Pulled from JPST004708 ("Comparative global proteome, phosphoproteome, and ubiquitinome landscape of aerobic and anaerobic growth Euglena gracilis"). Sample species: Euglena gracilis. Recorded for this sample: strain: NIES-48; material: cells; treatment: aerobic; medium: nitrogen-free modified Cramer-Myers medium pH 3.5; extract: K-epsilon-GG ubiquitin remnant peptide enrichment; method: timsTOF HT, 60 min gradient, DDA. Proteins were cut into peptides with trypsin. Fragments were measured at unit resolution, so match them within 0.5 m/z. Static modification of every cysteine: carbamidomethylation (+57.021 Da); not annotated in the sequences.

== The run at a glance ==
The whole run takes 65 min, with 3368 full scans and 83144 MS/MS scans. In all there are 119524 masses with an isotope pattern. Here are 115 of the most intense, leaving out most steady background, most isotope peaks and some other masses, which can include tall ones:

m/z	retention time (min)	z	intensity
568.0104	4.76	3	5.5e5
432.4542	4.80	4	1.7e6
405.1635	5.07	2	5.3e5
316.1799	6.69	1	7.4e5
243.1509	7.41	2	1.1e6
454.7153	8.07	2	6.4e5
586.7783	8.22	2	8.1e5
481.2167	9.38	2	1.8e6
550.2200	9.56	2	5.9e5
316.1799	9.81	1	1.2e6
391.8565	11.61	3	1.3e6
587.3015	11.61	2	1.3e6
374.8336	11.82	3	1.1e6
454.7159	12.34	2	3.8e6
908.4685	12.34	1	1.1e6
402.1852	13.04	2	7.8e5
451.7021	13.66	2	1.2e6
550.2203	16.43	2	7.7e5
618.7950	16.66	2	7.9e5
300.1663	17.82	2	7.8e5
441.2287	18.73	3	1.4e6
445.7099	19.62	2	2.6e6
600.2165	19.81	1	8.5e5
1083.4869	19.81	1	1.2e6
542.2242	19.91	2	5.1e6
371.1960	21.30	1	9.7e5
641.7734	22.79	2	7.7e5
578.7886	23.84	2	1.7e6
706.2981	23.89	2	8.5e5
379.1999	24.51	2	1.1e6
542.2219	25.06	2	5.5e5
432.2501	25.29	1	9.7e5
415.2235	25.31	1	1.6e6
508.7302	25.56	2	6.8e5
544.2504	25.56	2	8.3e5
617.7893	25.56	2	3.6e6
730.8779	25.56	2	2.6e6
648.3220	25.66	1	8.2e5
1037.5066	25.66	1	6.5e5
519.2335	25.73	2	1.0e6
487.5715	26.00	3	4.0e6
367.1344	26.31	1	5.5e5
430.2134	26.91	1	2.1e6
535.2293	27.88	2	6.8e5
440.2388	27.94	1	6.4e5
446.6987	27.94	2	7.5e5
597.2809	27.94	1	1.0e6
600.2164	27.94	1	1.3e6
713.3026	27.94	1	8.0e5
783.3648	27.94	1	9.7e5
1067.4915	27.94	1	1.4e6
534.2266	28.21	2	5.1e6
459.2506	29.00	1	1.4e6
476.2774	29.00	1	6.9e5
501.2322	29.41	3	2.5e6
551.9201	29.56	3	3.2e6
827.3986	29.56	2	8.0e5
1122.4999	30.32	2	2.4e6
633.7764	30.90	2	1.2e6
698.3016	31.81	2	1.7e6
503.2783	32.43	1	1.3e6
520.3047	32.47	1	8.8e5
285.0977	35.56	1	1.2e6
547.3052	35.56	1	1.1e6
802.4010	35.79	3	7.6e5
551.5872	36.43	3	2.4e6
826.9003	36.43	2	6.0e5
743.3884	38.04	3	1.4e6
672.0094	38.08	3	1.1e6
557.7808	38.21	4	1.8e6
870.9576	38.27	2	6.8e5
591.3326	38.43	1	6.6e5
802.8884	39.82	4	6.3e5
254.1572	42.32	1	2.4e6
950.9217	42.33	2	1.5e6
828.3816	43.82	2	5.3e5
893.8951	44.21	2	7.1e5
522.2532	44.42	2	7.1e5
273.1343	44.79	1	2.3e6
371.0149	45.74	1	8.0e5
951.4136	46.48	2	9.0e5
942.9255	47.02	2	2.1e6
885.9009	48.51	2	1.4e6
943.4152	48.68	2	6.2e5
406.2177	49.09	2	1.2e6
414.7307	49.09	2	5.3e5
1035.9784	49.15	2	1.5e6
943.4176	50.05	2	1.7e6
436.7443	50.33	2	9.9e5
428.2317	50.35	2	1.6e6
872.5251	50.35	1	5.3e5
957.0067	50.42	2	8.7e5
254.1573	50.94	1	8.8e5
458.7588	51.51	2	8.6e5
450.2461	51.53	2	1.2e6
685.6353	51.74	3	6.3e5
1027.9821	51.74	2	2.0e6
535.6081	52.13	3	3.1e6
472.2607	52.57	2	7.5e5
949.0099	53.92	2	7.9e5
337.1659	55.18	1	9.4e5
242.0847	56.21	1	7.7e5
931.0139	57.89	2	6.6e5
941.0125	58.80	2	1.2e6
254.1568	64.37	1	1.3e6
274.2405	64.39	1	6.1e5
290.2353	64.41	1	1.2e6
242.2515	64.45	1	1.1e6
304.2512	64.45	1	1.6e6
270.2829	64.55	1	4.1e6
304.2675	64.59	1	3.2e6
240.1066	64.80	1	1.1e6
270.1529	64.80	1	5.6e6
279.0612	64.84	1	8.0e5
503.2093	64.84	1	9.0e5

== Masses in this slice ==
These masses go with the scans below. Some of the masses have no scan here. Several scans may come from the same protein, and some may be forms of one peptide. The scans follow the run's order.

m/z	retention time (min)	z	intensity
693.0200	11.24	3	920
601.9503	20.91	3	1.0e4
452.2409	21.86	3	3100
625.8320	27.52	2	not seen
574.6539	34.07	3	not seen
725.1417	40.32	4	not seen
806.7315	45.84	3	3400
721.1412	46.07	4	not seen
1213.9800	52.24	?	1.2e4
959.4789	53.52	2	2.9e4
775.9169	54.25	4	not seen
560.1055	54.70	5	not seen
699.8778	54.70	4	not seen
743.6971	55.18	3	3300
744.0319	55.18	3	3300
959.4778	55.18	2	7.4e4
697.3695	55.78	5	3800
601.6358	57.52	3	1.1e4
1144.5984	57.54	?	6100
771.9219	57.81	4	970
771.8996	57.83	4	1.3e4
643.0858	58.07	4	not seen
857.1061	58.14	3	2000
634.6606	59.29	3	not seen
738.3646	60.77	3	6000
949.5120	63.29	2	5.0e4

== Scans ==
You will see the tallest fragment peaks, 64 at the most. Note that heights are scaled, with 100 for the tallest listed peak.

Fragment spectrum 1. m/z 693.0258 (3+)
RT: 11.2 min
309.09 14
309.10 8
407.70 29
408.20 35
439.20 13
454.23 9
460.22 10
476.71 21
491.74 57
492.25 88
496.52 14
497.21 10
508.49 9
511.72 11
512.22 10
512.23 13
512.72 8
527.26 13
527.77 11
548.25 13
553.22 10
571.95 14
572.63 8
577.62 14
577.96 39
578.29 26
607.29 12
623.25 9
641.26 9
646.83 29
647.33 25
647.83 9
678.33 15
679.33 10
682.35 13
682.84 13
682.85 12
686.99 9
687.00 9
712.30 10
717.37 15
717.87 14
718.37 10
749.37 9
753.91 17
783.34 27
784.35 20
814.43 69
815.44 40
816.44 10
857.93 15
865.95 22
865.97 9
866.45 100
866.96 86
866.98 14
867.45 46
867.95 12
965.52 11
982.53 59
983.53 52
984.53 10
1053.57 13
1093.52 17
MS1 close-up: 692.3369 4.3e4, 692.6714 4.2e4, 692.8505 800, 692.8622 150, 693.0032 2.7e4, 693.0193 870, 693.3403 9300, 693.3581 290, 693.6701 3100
First choice: unknown

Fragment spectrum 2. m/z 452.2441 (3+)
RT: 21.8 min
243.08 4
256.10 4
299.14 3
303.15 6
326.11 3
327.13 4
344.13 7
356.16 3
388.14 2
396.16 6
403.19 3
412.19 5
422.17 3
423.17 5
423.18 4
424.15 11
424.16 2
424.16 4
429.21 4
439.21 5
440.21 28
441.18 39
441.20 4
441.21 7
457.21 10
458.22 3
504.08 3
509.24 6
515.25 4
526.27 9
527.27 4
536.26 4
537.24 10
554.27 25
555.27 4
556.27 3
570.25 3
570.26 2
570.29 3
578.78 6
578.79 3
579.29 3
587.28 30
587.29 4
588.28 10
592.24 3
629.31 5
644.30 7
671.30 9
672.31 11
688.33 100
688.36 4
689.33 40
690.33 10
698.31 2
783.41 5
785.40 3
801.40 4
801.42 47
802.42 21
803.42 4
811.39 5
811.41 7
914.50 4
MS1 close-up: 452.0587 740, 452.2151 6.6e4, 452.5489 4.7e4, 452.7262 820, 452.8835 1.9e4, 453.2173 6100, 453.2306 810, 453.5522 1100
First choice: PTGANIITFHQR
How sure: 99%
Identified fragments: 256.10 b3; 303.15 y2; 327.13 b4; 422.17 y3-H2O; 424.15 b5-NH3; 440.21 y3; 441.18 b5; 536.26 b6-H2O; 537.24 b6-NH3; 554.27 b6; 555.27 b6 iso1; 578.78 y10++; 587.28 y4; 629.31 y11++; 671.30 y5-NH3; 688.33 y5; 801.42 y6; 802.42 y6 iso1; 914.50 y7

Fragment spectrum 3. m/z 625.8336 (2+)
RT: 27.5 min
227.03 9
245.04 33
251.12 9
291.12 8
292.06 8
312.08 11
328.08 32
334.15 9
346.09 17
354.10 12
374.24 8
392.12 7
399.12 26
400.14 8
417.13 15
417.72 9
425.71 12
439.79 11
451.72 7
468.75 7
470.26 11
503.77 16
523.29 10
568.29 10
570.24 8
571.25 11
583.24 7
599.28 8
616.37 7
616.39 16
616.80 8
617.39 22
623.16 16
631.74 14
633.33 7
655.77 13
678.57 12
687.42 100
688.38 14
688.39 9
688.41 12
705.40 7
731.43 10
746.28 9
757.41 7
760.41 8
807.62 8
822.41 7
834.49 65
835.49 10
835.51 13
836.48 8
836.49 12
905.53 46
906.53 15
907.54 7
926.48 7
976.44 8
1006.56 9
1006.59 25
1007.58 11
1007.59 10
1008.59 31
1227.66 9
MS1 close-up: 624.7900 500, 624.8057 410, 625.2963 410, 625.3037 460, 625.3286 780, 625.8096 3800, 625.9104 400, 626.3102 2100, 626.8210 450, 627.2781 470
First choice: DETAFAELKVK
How sure: 99%
Identified fragments: 227.03 b2-H2O; 245.04 b2; 328.08 b3-H2O; 346.09 b3; 374.24 y3; 399.12 b4-H2O; 400.14 b4-H2O iso1; 417.13 b4; 417.72 y7++; 568.29 y10++; 616.39 y5; 616.80 parent-H2O++; 687.42 y6; 688.38 y6 iso1; 746.28 b7-H2O; 834.49 y7; 835.49 y7 iso1; 905.53 y8; 906.53 y8 iso1; 1006.59 y9; 1007.58 y9 iso1

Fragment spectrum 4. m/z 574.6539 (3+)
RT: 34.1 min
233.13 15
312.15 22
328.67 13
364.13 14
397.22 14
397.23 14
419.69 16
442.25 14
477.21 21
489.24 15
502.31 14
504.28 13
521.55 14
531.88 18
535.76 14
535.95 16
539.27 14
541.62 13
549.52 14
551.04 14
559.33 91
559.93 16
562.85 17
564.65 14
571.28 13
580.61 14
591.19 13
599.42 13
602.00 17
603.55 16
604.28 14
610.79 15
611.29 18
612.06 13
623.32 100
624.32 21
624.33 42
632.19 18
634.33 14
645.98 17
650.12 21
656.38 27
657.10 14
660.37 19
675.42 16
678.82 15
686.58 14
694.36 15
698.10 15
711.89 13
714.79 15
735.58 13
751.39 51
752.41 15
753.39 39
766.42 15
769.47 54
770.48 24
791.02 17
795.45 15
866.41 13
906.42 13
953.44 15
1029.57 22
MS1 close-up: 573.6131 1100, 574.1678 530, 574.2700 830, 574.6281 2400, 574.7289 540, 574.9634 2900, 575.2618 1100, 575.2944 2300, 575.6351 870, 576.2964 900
First choice: KLFLGPLSDGAPEHLK
How sure: 99%
Identified fragments: 328.67 b6++; 397.23 y3; 477.21 y9++ or b9-H2O++; 502.31 b4; 559.33 b5; 611.29 y12++; 623.32 y5; 624.32 y5 iso1; 656.38 b6; 694.36 y6; 751.39 y7; 769.47 b7; 770.48 b7 iso1; 866.41 y8; 953.44 y9

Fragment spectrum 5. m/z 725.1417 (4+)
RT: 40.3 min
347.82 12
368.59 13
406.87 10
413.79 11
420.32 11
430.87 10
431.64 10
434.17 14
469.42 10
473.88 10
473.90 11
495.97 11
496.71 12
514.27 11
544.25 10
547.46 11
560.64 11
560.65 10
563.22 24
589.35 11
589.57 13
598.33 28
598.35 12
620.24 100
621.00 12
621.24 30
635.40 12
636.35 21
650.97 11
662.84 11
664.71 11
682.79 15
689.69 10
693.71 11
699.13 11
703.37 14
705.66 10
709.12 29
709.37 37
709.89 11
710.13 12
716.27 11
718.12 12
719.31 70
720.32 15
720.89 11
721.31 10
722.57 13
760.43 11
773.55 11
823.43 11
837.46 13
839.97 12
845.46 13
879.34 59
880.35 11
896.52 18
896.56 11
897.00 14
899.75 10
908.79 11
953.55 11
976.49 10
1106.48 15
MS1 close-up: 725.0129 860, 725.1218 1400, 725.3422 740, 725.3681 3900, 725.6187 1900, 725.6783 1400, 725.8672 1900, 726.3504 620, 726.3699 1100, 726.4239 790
First choice: LQNPM[Oxidation]REIRVAKLIINICVGESGDR
How sure: 90%
Identified fragments: 434.17 y4; 563.22 y5; 620.24 y6; 662.84 b11++; 719.31 y7; 720.32 y7 iso1; 823.43 y15++; 839.97 b14++; 879.34 y8; 880.35 y8 iso1; 896.52 b15++; 953.55 b16++; 1106.48 y10

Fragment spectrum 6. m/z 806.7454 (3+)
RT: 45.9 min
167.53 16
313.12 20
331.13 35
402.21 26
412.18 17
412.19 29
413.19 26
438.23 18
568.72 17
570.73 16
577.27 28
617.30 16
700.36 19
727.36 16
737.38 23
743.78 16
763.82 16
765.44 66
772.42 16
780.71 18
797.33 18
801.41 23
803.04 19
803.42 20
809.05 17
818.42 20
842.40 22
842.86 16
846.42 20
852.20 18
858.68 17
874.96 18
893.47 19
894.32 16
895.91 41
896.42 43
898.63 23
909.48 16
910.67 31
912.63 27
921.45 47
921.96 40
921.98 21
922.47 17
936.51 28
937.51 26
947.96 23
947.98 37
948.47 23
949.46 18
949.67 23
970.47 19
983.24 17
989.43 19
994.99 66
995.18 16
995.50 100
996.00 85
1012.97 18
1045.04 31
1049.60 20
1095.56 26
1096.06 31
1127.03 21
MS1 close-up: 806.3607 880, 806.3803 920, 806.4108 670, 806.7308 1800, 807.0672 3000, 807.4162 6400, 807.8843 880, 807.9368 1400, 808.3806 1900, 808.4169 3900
First choice: TGATVFSEEGLNYLGNPSLIHAK
How sure: 90%
Identified fragments: 313.12 b4-H2O; 331.13 b4; 402.21 a5; 412.19 b5-H2O; 577.27 b6; 765.44 y7; 818.42 b16-H2O++; 910.67 b18-H2O++; 912.63 y17-H2O++; 921.45 y17++; 936.51 y9; 995.50 y18++; 1045.04 y19++; 1049.60 y10; 1095.56 y20++

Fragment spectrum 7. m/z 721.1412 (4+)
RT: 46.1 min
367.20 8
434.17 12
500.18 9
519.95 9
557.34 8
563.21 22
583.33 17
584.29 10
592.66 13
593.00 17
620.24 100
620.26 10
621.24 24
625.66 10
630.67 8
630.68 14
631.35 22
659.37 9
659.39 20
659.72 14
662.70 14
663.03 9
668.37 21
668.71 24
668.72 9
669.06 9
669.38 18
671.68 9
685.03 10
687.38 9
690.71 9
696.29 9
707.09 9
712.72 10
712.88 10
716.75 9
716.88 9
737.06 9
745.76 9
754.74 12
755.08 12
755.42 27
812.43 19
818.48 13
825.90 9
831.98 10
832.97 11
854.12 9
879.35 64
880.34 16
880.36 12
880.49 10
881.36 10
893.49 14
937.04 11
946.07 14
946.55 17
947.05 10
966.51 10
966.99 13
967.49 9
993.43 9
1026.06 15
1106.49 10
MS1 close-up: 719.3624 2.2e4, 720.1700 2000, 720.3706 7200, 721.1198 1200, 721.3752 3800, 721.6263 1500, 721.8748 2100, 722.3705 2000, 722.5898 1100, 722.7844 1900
Relative to scan 5, the neutral mass is about 16.00 Da lighter. Recurring here: that scan's y4, y5, y6, y8 and y10. Shifted by that mass, divided by the ion's charge: that scan's b14++ to 831.98.
First choice: LQNPMREIRVAKLIINICVGESGDR
How sure: 90%
Identified fragments: 434.17 y4; 563.21 y5; 620.24 y6; 716.88 parent-H2O++++; 831.98 b14++; 879.35 y8; 880.34 y8 iso1; 1106.49 y10

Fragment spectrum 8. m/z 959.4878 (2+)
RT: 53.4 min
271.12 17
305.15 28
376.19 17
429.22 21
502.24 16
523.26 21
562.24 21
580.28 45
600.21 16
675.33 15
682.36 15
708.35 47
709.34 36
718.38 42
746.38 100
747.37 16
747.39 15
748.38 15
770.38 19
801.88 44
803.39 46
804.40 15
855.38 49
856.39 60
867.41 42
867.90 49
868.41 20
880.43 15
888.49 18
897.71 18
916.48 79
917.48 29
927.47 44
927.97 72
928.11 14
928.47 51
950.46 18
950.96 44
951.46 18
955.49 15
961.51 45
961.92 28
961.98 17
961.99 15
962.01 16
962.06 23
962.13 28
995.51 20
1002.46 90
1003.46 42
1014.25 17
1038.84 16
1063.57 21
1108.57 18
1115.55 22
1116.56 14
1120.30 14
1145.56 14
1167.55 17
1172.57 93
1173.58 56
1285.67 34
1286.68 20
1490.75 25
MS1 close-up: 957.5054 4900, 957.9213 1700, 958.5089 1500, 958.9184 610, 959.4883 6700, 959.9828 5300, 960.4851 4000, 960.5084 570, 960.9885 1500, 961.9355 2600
First choice: LAMLGM[Oxidation]LGLFM[Oxidation]QGFATGK
How sure: 90%
Not ruled out: LAM[Oxidation]LGMLGLFM[Oxidation]QGFATGK 5%
Identified fragments under the best match: 305.15 y3; 376.19 y4; 429.22 b4; 502.24 y9++; 523.26 y5; 562.24 y6-H2O; 580.28 y6; 708.35 y7; 718.38 a7; 746.38 b7; 747.37 b7 iso1; 801.88 y15++; 803.39 b8; 804.40 b8 iso1; 855.38 y8; 867.90 y16++; 888.49 a9; 916.48 b9; 917.48 b9 iso1; 950.46 parent-H2O++; 1002.46 y9; 1003.46 y9 iso1; 1063.57 b10; 1115.55 y10; 1116.56 y10 iso1; 1172.57 y11; 1173.58 y11 iso1; 1285.67 y12; 1286.68 y12 iso1

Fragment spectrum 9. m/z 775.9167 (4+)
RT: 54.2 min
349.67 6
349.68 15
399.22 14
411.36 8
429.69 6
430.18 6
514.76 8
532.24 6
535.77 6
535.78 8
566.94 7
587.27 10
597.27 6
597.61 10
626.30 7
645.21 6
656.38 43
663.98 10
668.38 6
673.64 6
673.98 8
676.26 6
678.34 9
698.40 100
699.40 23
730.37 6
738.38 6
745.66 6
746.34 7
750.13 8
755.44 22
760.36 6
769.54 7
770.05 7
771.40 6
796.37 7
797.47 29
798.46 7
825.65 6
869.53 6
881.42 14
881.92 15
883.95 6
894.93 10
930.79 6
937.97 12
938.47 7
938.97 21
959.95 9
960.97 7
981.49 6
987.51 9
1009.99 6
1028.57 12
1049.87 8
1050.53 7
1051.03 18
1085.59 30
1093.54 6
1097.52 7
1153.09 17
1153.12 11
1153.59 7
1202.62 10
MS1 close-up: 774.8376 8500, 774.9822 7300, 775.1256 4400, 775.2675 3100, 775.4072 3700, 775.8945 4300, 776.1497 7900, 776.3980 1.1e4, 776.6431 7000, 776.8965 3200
First choice: YRQGEIINGRWAM[Oxidation]LGIVGCIVPELLAR
How sure: 90%
Identified fragments: 349.68 y6++; 399.22 y7++; 430.18 b3-H2O; 535.78 y9++; 698.40 y6; 699.40 y6 iso1; 730.37 b6-NH3; 755.44 y14++; 797.47 y7; 798.46 y7 iso1; 881.92 b15++; 937.97 b16++; 987.51 b17++; 1153.09 b20++; 1202.62 b21++

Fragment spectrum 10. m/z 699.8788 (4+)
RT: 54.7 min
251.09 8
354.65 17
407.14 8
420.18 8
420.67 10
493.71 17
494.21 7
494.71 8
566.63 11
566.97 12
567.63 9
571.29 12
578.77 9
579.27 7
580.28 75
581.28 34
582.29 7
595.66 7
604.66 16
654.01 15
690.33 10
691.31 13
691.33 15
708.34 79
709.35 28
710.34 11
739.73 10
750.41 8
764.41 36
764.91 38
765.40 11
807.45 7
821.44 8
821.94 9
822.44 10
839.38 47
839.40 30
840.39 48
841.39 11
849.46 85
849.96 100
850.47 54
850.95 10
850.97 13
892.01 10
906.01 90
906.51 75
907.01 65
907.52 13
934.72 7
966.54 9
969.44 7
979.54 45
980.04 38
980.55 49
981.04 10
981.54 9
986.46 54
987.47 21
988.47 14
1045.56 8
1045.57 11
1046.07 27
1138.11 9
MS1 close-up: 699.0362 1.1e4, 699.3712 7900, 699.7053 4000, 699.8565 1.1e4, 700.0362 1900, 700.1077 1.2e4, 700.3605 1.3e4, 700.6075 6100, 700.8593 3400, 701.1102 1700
First choice: VKEVKNGRLAMLGMLGLFMQGFATGK
How sure: 90%
Identified fragments: 354.65 y7++; 420.18 y8++; 493.71 y9++; 566.97 b16+++; 578.77 y11++; 580.28 y6; 581.28 y6 iso1; 690.33 y7-H2O or b13-NH3++; 691.33 y7-NH3; 708.34 y7; 709.35 y7 iso1; 739.73 b20+++; 764.91 b14++; 839.38 y8; 849.96 b16++; 906.01 b17++; 969.44 y9-NH3; 979.54 b18++; 986.46 y9; 987.47 y9 iso1; 1045.57 b19++; 1138.11 b21++

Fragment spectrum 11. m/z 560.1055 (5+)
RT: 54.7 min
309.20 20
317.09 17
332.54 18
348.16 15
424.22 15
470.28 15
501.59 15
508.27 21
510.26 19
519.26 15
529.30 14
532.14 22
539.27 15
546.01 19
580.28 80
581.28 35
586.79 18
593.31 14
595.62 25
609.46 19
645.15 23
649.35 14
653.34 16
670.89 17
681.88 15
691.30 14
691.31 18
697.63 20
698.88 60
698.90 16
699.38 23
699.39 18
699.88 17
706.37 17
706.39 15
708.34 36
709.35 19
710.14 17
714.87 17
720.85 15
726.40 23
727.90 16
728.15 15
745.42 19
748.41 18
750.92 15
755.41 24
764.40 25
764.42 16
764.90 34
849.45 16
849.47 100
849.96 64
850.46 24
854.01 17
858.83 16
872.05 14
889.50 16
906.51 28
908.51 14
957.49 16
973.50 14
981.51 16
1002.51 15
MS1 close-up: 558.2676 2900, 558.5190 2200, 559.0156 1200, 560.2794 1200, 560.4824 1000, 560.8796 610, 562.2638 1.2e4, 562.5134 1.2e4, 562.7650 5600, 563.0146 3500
The same neutral mass as scan 10, at another charge and at about the same time. Shared peaks include scan 10's b14++, b16++, y6 and y7.
First choice: VKEVKNGRLAMLGMLGLFMQGFATGK
How sure: 90%
Identified fragments: 580.28 y6; 581.28 y6 iso1; 698.88 b13++; 708.34 y7; 709.35 y7 iso1; 755.41 b7; 764.90 b14++; 849.47 b16++

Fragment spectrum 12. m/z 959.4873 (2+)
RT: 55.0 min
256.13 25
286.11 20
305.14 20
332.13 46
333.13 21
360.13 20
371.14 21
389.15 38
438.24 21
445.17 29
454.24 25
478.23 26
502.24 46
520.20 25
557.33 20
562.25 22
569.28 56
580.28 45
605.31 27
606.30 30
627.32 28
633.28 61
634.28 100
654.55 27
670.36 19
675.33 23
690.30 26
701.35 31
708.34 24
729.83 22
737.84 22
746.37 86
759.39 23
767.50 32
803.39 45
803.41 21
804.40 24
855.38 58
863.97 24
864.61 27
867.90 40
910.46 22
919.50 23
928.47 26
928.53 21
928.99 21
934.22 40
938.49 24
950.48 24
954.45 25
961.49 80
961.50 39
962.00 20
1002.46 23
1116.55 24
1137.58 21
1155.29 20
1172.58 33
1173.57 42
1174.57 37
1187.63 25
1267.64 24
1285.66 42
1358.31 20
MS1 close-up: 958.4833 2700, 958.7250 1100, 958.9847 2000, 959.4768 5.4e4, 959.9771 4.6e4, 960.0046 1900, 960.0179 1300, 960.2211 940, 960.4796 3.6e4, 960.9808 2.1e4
The same precursor as scan 8, but 2 min later. A modification may sit on another residue here, which would move the fragments between the two sites. Recurring here: that scan's y3, y6, y7, y8, y9, y11, y12 and y16++.
First choice: LAM[Oxidation]LGMLGLFM[Oxidation]QGFATGK
How sure: 99%
Identified fragments: 305.14 y3; 332.13 b3; 445.17 b4; 502.24 b5; 562.25 y6-H2O; 580.28 y6; 605.31 a6; 633.28 b6; 690.30 y7-H2O; 708.34 y7; 746.37 b7; 803.39 b8; 855.38 y8; 867.90 y16++; 950.48 parent-H2O++; 1002.46 y9; 1172.58 y11; 1267.64 y12-H2O; 1285.66 y12

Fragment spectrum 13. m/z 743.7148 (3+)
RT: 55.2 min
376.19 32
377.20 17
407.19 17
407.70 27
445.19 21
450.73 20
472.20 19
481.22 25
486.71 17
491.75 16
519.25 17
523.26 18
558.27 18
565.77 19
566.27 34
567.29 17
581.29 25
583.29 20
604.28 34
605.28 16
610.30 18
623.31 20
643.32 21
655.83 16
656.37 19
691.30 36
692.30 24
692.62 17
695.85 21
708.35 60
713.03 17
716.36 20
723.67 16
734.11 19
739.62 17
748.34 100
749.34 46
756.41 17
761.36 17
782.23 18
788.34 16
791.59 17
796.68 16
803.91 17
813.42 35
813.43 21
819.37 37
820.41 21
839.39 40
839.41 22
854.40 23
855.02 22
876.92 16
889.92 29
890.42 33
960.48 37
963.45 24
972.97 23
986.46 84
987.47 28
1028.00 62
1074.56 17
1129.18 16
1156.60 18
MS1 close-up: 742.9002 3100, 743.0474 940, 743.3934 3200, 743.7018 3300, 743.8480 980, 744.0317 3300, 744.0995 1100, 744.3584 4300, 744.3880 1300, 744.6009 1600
Compared with scan 8, this peptide measures about 311.16 Da heavier. Shared peaks include scan 8's y4, y5 and y7.
First choice: NGRLAMLGM[Oxidation]LGLFMQGFATGK
How sure: 98%
Identified fragments: 376.19 y4; 407.19 b8++; 523.26 y5; 566.27 b11++; 643.32 b6; 691.30 y7-NH3; 695.85 b13++; 708.35 y7; 756.41 b7; 761.36 b14++; 813.42 b8; 839.39 y8; 854.40 b16++; 960.48 b9; 963.45 b18++; 986.46 y9; 987.47 y9 iso1; 1156.60 y11

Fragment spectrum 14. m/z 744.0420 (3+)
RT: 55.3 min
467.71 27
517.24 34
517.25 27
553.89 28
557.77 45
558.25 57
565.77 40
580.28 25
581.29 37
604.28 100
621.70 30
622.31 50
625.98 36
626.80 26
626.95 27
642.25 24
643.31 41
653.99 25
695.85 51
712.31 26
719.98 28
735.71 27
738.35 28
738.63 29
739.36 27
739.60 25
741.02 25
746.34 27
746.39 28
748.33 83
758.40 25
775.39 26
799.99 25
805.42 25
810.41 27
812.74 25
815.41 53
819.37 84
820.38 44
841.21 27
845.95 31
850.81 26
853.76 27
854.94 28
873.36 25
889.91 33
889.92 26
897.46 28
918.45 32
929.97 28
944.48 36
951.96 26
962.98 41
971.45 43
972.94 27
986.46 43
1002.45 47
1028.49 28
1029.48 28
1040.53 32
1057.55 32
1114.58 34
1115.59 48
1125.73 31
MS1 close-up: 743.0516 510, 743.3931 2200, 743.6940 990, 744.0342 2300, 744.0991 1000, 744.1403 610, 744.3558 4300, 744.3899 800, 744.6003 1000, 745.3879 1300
First choice: NGRLAMLGMLGLFM[Oxidation]QGFATGK via the M+1 peak
How sure: 85%
Not ruled out: NGRLAMLGM[Oxidation]LGLFMQGFATGK via the M+1 peak 10%
Identified fragments under the best match: 557.77 b11++; 580.28 y6; 643.31 b6 or y12++; 944.48 b9; 951.96 y18++; 962.98 b18++; 1002.45 y9; 1029.48 y19++; 1057.55 b10; 1114.58 b11; 1115.59 y10

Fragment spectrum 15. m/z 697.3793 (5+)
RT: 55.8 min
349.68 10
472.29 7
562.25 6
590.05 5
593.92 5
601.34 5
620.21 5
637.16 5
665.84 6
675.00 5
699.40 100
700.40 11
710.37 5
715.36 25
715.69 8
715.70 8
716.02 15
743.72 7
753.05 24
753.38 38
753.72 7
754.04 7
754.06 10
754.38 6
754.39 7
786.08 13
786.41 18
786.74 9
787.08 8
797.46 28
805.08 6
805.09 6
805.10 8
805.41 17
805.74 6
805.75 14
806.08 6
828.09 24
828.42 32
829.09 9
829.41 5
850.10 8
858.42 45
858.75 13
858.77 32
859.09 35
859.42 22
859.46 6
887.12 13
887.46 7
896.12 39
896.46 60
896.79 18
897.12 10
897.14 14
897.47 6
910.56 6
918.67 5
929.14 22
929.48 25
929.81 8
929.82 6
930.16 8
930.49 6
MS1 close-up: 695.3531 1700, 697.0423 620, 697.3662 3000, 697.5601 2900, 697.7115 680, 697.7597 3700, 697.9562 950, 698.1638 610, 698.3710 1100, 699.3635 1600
First choice: LERYRQGEIINGRWAMLGIVGCIVPELLAR
How sure: 90%
Identified fragments: 349.68 y6++; 472.29 y4; 562.25 b4; 601.34 y5; 715.36 b12++ or b18+++; 753.38 b19+++; 786.41 b20+++; 797.46 y7; 805.41 b21+++; 828.42 b6-H2O; 858.42 b22+++; 896.46 b23+++; 910.56 y8; 929.48 b24+++

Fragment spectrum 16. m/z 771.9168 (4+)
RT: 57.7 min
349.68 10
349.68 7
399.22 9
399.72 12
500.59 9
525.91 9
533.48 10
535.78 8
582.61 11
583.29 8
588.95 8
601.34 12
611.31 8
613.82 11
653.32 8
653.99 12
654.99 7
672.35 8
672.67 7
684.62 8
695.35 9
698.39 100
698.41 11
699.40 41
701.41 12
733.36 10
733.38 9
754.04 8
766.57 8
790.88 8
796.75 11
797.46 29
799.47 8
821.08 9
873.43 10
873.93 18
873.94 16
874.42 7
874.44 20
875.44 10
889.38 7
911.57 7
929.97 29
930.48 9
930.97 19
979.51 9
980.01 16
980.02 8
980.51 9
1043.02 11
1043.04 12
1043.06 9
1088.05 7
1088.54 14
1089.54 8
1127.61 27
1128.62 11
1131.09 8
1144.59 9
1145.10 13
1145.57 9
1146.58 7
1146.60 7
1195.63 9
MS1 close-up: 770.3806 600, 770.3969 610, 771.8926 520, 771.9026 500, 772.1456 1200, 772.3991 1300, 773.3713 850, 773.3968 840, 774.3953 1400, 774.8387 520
Relative to scan 9, this peptide measures about 16.00 Da lighter. The peaks in common include scan 9's y6, y6++, y7, y7++ and y9++. Moved by the same mass, divided by the ion's charge: scan 9's b15++ to 873.43, b16++ to 929.97, b20++ to 1144.59.
First choice: YRQGEIINGRWAMLGIVGCIVPELLAR
How sure: 90%
Identified fragments: 349.68 y6++; 399.22 y7++; 535.78 y9++; 583.29 y5-H2O; 601.34 y5; 613.82 y11++; 698.39 y6; 797.46 y7; 821.08 y15++; 873.43 b15++; 929.97 b16++; 980.01 b17++; 1088.54 b19++; 1127.61 y10; 1128.62 y10 iso1; 1144.59 b20++

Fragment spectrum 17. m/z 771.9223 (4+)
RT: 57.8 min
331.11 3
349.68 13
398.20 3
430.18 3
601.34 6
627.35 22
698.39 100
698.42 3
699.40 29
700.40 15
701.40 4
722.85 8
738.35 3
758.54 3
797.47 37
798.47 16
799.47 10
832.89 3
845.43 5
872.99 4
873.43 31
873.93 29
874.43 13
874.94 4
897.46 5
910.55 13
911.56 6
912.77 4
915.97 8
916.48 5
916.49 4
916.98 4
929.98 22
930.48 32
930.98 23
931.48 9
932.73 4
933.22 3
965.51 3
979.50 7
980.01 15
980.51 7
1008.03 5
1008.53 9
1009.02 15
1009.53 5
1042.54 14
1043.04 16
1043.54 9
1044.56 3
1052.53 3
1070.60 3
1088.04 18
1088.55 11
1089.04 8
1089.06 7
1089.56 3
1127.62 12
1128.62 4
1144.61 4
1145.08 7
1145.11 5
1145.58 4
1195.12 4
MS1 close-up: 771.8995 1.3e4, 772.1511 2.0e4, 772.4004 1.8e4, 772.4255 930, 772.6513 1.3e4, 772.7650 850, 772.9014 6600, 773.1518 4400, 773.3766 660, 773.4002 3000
Same precursor as scan 16 and at about the same time. The peaks in common include that scan's b17++, b19++, b20++, y5, y6, y6++, y7 and y10.
First choice: YRQGEIINGRWAMLGIVGCIVPELLAR
How sure: 90%
Identified fragments: 349.68 y6++; 430.18 b3-H2O; 601.34 y5; 698.39 y6; 722.85 b12++; 797.47 y7; 798.47 y7 iso1; 873.43 b15++; 910.55 y8; 911.56 y8 iso1; 930.48 b16++; 980.01 b17++; 1008.53 b18++; 1052.53 y9-H2O; 1070.60 y9; 1088.04 b19++; 1127.62 y10; 1128.62 y10 iso1; 1144.61 b20++

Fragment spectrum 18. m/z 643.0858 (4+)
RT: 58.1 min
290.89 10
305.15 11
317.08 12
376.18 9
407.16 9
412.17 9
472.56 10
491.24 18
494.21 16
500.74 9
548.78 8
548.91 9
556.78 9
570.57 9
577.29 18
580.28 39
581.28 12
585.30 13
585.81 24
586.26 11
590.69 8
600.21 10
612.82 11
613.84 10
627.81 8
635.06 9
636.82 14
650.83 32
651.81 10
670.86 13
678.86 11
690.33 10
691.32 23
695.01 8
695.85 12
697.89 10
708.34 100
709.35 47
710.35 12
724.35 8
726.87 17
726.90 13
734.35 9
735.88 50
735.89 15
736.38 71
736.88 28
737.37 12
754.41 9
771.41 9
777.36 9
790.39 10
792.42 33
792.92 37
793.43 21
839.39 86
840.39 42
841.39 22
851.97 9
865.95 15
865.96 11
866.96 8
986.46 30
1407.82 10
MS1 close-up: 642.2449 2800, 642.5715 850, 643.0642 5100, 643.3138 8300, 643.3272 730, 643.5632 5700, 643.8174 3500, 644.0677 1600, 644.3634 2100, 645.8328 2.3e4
Against scan 10, this peptide measures about 227.17 Da lighter. Recurring here: that scan's y6, y7, y8 and y9. Moved by the same mass, divided by the ion's charge: scan 10's b14++ to 650.83 (b12++ here), b16++ to 736.38 (b14++ here), b18++ to 865.95 (b16++ here).
First choice: EVKNGRLAMLGMLGLFMQGFATGK
How sure: 90%
Identified fragments: 290.89 y6++; 305.15 y3; 376.18 y4; 556.78 b10++; 580.28 y6; 581.28 y6 iso1; 585.30 b11++; 650.83 b12++; 690.33 y7-H2O; 691.32 y7-NH3; 708.34 y7; 709.35 y7 iso1; 726.90 b14-H2O++; 736.38 b14++; 792.92 b15++; 839.39 y8; 840.39 y8 iso1; 865.95 b16++; 986.46 y9

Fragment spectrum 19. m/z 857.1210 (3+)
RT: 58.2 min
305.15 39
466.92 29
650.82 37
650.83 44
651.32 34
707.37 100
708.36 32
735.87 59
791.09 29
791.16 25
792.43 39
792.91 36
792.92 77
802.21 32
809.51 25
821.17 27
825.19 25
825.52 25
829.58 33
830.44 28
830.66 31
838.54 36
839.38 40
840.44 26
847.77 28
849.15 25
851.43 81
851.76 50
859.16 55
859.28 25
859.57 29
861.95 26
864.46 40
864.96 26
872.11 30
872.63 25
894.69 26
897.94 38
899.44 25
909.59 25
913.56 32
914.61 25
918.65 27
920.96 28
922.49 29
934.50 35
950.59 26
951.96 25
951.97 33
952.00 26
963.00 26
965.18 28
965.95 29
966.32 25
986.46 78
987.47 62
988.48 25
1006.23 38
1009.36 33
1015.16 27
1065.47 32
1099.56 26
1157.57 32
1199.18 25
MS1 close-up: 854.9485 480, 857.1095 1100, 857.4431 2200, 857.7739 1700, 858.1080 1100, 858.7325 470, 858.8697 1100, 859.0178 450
The same neutral mass as scan 18, at another charge and at about the same time. Shared peaks include that scan's b12++, b15++, y3, y8 and y9.
First choice: EVKNGRLAMLGMLGLFMQGFATGK
How sure: 90%
Identified fragments: 305.15 y3; 650.83 b12++; 707.37 b13++; 735.87 b14++; 792.92 b15++; 839.38 y8; 840.44 y8 iso1; 922.49 b17-H2O++; 986.46 y9; 987.47 y9 iso1; 1015.16 b19-H2O++; 1099.56 y10

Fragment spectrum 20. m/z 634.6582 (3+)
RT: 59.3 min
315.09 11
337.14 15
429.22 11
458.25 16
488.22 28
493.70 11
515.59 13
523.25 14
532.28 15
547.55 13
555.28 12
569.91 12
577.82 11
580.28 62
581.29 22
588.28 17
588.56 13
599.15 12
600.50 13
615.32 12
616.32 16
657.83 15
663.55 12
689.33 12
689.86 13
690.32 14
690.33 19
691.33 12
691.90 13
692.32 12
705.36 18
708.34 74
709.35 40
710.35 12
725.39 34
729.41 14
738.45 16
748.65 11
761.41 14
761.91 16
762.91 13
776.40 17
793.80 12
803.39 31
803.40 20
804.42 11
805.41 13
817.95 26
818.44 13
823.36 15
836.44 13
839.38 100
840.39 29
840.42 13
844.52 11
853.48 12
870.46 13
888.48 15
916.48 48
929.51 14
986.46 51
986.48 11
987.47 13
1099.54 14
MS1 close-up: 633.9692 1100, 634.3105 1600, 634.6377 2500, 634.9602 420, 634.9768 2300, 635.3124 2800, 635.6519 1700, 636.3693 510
Against scan 12, the neutral mass is about 16.01 Da lighter. Shared peaks include that scan's b8, y6 and y7. Moved by the same mass: that scan's b4 to 429.22, y8 to 839.38, y9 to 986.46.
First choice: LAMLGM[Oxidation]LGLFMQGFATGK
How sure: 80%
Not ruled out: LAM[Oxidation]LGMLGLFMQGFATGK 15%
Identified fragments under the best match: 429.22 b4; 493.70 y9++; 523.25 y5; 532.28 b10++; 580.28 y6; 581.29 y6 iso1; 615.32 b6-H2O; 690.32 b13++ or y7-H2O; 708.34 y7; 709.35 y7 iso1; 793.80 y15++; 803.39 b8; 839.38 y8; 840.39 y8 iso1; 916.48 b9; 986.46 y9; 1099.54 y10

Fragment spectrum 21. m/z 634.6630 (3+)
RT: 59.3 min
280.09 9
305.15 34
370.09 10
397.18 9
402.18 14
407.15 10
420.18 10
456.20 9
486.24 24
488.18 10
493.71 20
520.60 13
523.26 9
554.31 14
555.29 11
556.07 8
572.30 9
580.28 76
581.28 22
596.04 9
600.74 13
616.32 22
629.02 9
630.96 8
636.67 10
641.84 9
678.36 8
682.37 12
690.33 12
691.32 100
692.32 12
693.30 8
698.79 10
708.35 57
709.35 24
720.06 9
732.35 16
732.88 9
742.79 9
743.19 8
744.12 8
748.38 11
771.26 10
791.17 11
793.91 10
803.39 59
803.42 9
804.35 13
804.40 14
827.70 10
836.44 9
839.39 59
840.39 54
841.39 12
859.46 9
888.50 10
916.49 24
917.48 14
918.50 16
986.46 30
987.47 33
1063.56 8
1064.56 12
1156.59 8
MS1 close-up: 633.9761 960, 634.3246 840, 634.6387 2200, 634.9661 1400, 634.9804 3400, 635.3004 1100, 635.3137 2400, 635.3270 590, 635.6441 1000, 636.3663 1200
Compared with scan 12, this peptide measures about 15.99 Da lighter. Shared peaks include that scan's b8, y3, y6 and y7. Moved by the same mass, divided by the ion's charge: that scan's b5 to 486.24, y8 to 839.39, y9 to 986.46, y11 to 1156.59, y16++ to 859.46.
First choice: LAMLGM[Oxidation]LGLFMQGFATGK
How sure: 95%
Identified fragments: 305.15 y3; 420.18 y8++; 486.24 b5; 493.71 y9++; 523.26 y5; 580.28 y6; 581.28 y6 iso1; 690.33 b13++ or y7-H2O; 691.32 y7-NH3; 692.32 y7-NH3 iso1; 708.35 y7; 709.35 y7 iso1; 793.91 y15++; 803.39 b8; 839.39 y8; 859.46 y16++; 916.49 b9; 917.48 b9 iso1; 986.46 y9; 1063.56 b10; 1156.59 y11

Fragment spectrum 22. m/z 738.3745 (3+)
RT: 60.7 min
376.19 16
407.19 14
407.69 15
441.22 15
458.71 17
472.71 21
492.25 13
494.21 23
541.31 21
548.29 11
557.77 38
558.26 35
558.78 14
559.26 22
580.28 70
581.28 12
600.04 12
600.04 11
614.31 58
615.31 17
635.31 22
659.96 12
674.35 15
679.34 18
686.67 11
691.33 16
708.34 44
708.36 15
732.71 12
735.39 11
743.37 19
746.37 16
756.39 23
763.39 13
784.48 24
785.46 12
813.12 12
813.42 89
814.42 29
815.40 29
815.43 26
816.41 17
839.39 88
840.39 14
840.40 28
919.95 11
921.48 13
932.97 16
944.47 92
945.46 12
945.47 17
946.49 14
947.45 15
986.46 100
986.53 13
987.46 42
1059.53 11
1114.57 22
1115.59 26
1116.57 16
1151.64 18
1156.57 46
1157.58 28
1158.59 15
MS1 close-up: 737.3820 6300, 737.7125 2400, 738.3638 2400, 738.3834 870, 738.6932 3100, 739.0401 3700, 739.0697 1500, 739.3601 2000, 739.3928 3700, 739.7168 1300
Compared with scan 13, this peptide measures about 16.02 Da lighter. Shared peaks include that scan's b7, b8, b8++, y4, y7, y8, y9 and y11. Shifted by that mass, divided by the ion's charge: that scan's b9 to 944.47, b11++ to 557.77.
First choice: NGRLAMLGMLGLFMQGFATGK
How sure: 90%
Identified fragments: 376.19 y4; 407.19 b8++; 441.22 b4; 472.71 b9++; 557.77 b11++; 580.28 y6; 581.28 y6 iso1; 614.31 b12++; 635.31 y12++; 691.33 y7-NH3; 708.34 y7; 732.71 parent-H2O+++; 756.39 b7; 813.42 b8; 814.42 b8 iso1; 839.39 y8; 840.39 y8 iso1; 919.95 b17++; 944.47 b9; 945.46 b9 iso1; 986.46 y9; 1114.57 b11; 1156.57 y11; 1157.58 y11 iso1

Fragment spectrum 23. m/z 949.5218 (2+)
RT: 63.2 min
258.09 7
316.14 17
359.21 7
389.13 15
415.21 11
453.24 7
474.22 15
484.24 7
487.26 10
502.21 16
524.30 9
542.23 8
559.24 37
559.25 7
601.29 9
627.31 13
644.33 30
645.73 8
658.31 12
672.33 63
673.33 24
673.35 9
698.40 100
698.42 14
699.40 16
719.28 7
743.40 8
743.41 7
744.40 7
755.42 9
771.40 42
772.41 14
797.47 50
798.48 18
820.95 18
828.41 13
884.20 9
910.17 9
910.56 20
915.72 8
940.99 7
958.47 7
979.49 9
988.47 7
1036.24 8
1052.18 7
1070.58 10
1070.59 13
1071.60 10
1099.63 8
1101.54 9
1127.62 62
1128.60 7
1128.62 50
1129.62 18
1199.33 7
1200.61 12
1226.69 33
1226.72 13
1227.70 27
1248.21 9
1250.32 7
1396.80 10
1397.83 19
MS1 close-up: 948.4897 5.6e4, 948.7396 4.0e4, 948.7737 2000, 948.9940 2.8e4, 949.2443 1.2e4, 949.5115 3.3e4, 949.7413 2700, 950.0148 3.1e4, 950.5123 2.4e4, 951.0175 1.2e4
Compared with scan 16, this peptide measures about 1186.61 Da lighter. Shared peaks include that scan's y5, y6, y7, y10 and y15++.
First choice: WAMLGIVGCIVPELLAR
How sure: 99%
Identified fragments: 258.09 b2; 359.21 y3; 389.13 b3; 474.22 a4; 484.24 b4-H2O; 502.21 b4; 542.23 b5-NH3; 559.24 b5; 601.29 y5; 644.33 a6; 672.33 b6; 673.33 b6 iso1; 698.40 y6; 743.40 a7; 755.42 y14++; 771.40 b7; 772.41 b7 iso1; 797.47 y7; 798.48 y7 iso1; 820.95 y15++; 828.41 b8; 910.56 y8; 988.47 b9; 1070.59 y9; 1071.60 y9 iso1; 1101.54 b10; 1127.62 y10; 1128.60 y10 iso1; 1200.61 b11; 1226.69 y11; 1396.80 y13

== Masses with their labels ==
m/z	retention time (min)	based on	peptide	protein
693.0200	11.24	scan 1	unknown	-
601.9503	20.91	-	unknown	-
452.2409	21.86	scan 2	PTGANIITFHQR	Chloroplast light-harvesting complex II protein Lhcbm3 (A4QPH9)
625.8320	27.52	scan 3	DETAFAELKVK	Chloroplast light-harvesting complex II protein Lhcbm3 (A4QPH9)
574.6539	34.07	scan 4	KLFLGPLSDGAPEHLK	Chloroplast light-harvesting complex II protein Lhcbm3 (A4QPH9)
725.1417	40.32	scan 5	LQNPM[Oxidation]REIRVAKLIINICVGESGDR	Large ribosomal subunit protein uL5 (A0A7L5NT20)
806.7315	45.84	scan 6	TGATVFSEEGLNYLGNPSLIHAK	Chloroplast light-harvesting complex II protein Lhcbm3 (A4QPH9)
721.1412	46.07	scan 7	LQNPMREIRVAKLIINICVGESGDR	Large ribosomal subunit protein uL5 (A0A7L5NT20)
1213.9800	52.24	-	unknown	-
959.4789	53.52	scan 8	LAMLGM[Oxidation]LGLFM[Oxidation]QGFATGK (site uncertain)	Chloroplast light-harvesting complex II protein Lhcbm3 (A4QPH9)
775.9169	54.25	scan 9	YRQGEIINGRWAM[Oxidation]LGIVGCIVPELLAR	Chloroplast light-harvesting complex II protein Lhcbm3 (A4QPH9)
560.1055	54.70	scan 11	VKEVKNGRLAMLGMLGLFMQGFATGK	Chloroplast light-harvesting complex II protein Lhcbm3 (A4QPH9)
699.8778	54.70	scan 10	VKEVKNGRLAMLGMLGLFMQGFATGK	Chloroplast light-harvesting complex II protein Lhcbm3 (A4QPH9)
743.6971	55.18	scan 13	NGRLAMLGM[Oxidation]LGLFMQGFATGK	Chloroplast light-harvesting complex II protein Lhcbm3 (A4QPH9)
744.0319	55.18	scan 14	NGRLAMLGMLGLFM[Oxidation]QGFATGK via the M+1 peak (site uncertain)	Chloroplast light-harvesting complex II protein Lhcbm3 (A4QPH9)
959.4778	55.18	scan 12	LAM[Oxidation]LGMLGLFM[Oxidation]QGFATGK	Chloroplast light-harvesting complex II protein Lhcbm3 (A4QPH9)
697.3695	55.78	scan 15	LERYRQGEIINGRWAMLGIVGCIVPELLAR	Chloroplast light-harvesting complex II protein Lhcbm3 (A4QPH9)
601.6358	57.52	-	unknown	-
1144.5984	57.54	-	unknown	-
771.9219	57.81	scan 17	YRQGEIINGRWAMLGIVGCIVPELLAR	Chloroplast light-harvesting complex II protein Lhcbm3 (A4QPH9)
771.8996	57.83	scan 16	YRQGEIINGRWAMLGIVGCIVPELLAR	Chloroplast light-harvesting complex II protein Lhcbm3 (A4QPH9)
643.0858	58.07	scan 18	EVKNGRLAMLGMLGLFMQGFATGK	Chloroplast light-harvesting complex II protein Lhcbm3 (A4QPH9)
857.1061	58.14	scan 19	EVKNGRLAMLGMLGLFMQGFATGK	Chloroplast light-harvesting complex II protein Lhcbm3 (A4QPH9)
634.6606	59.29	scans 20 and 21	LAMLGM[Oxidation]LGLFMQGFATGK	Chloroplast light-harvesting complex II protein Lhcbm3 (A4QPH9)
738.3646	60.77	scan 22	NGRLAMLGMLGLFMQGFATGK	Chloroplast light-harvesting complex II protein Lhcbm3 (A4QPH9)
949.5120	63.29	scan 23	WAMLGIVGCIVPELLAR	Chloroplast light-harvesting complex II protein Lhcbm3 (A4QPH9)

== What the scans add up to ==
- Scans 2, 3, 4, 6, 8, 9, 10, 11, 12, 13, 14, 15, 16, 17, 18, 19, 20, 21, 22 and 23: 11 peptides of Chloroplast light-harvesting complex II protein Lhcbm3 (A4QPH9, Euglena gracilis). These scans cover residues 25-59, 72-83, 110-125, 146-175 and 189-211 of its 244 residues.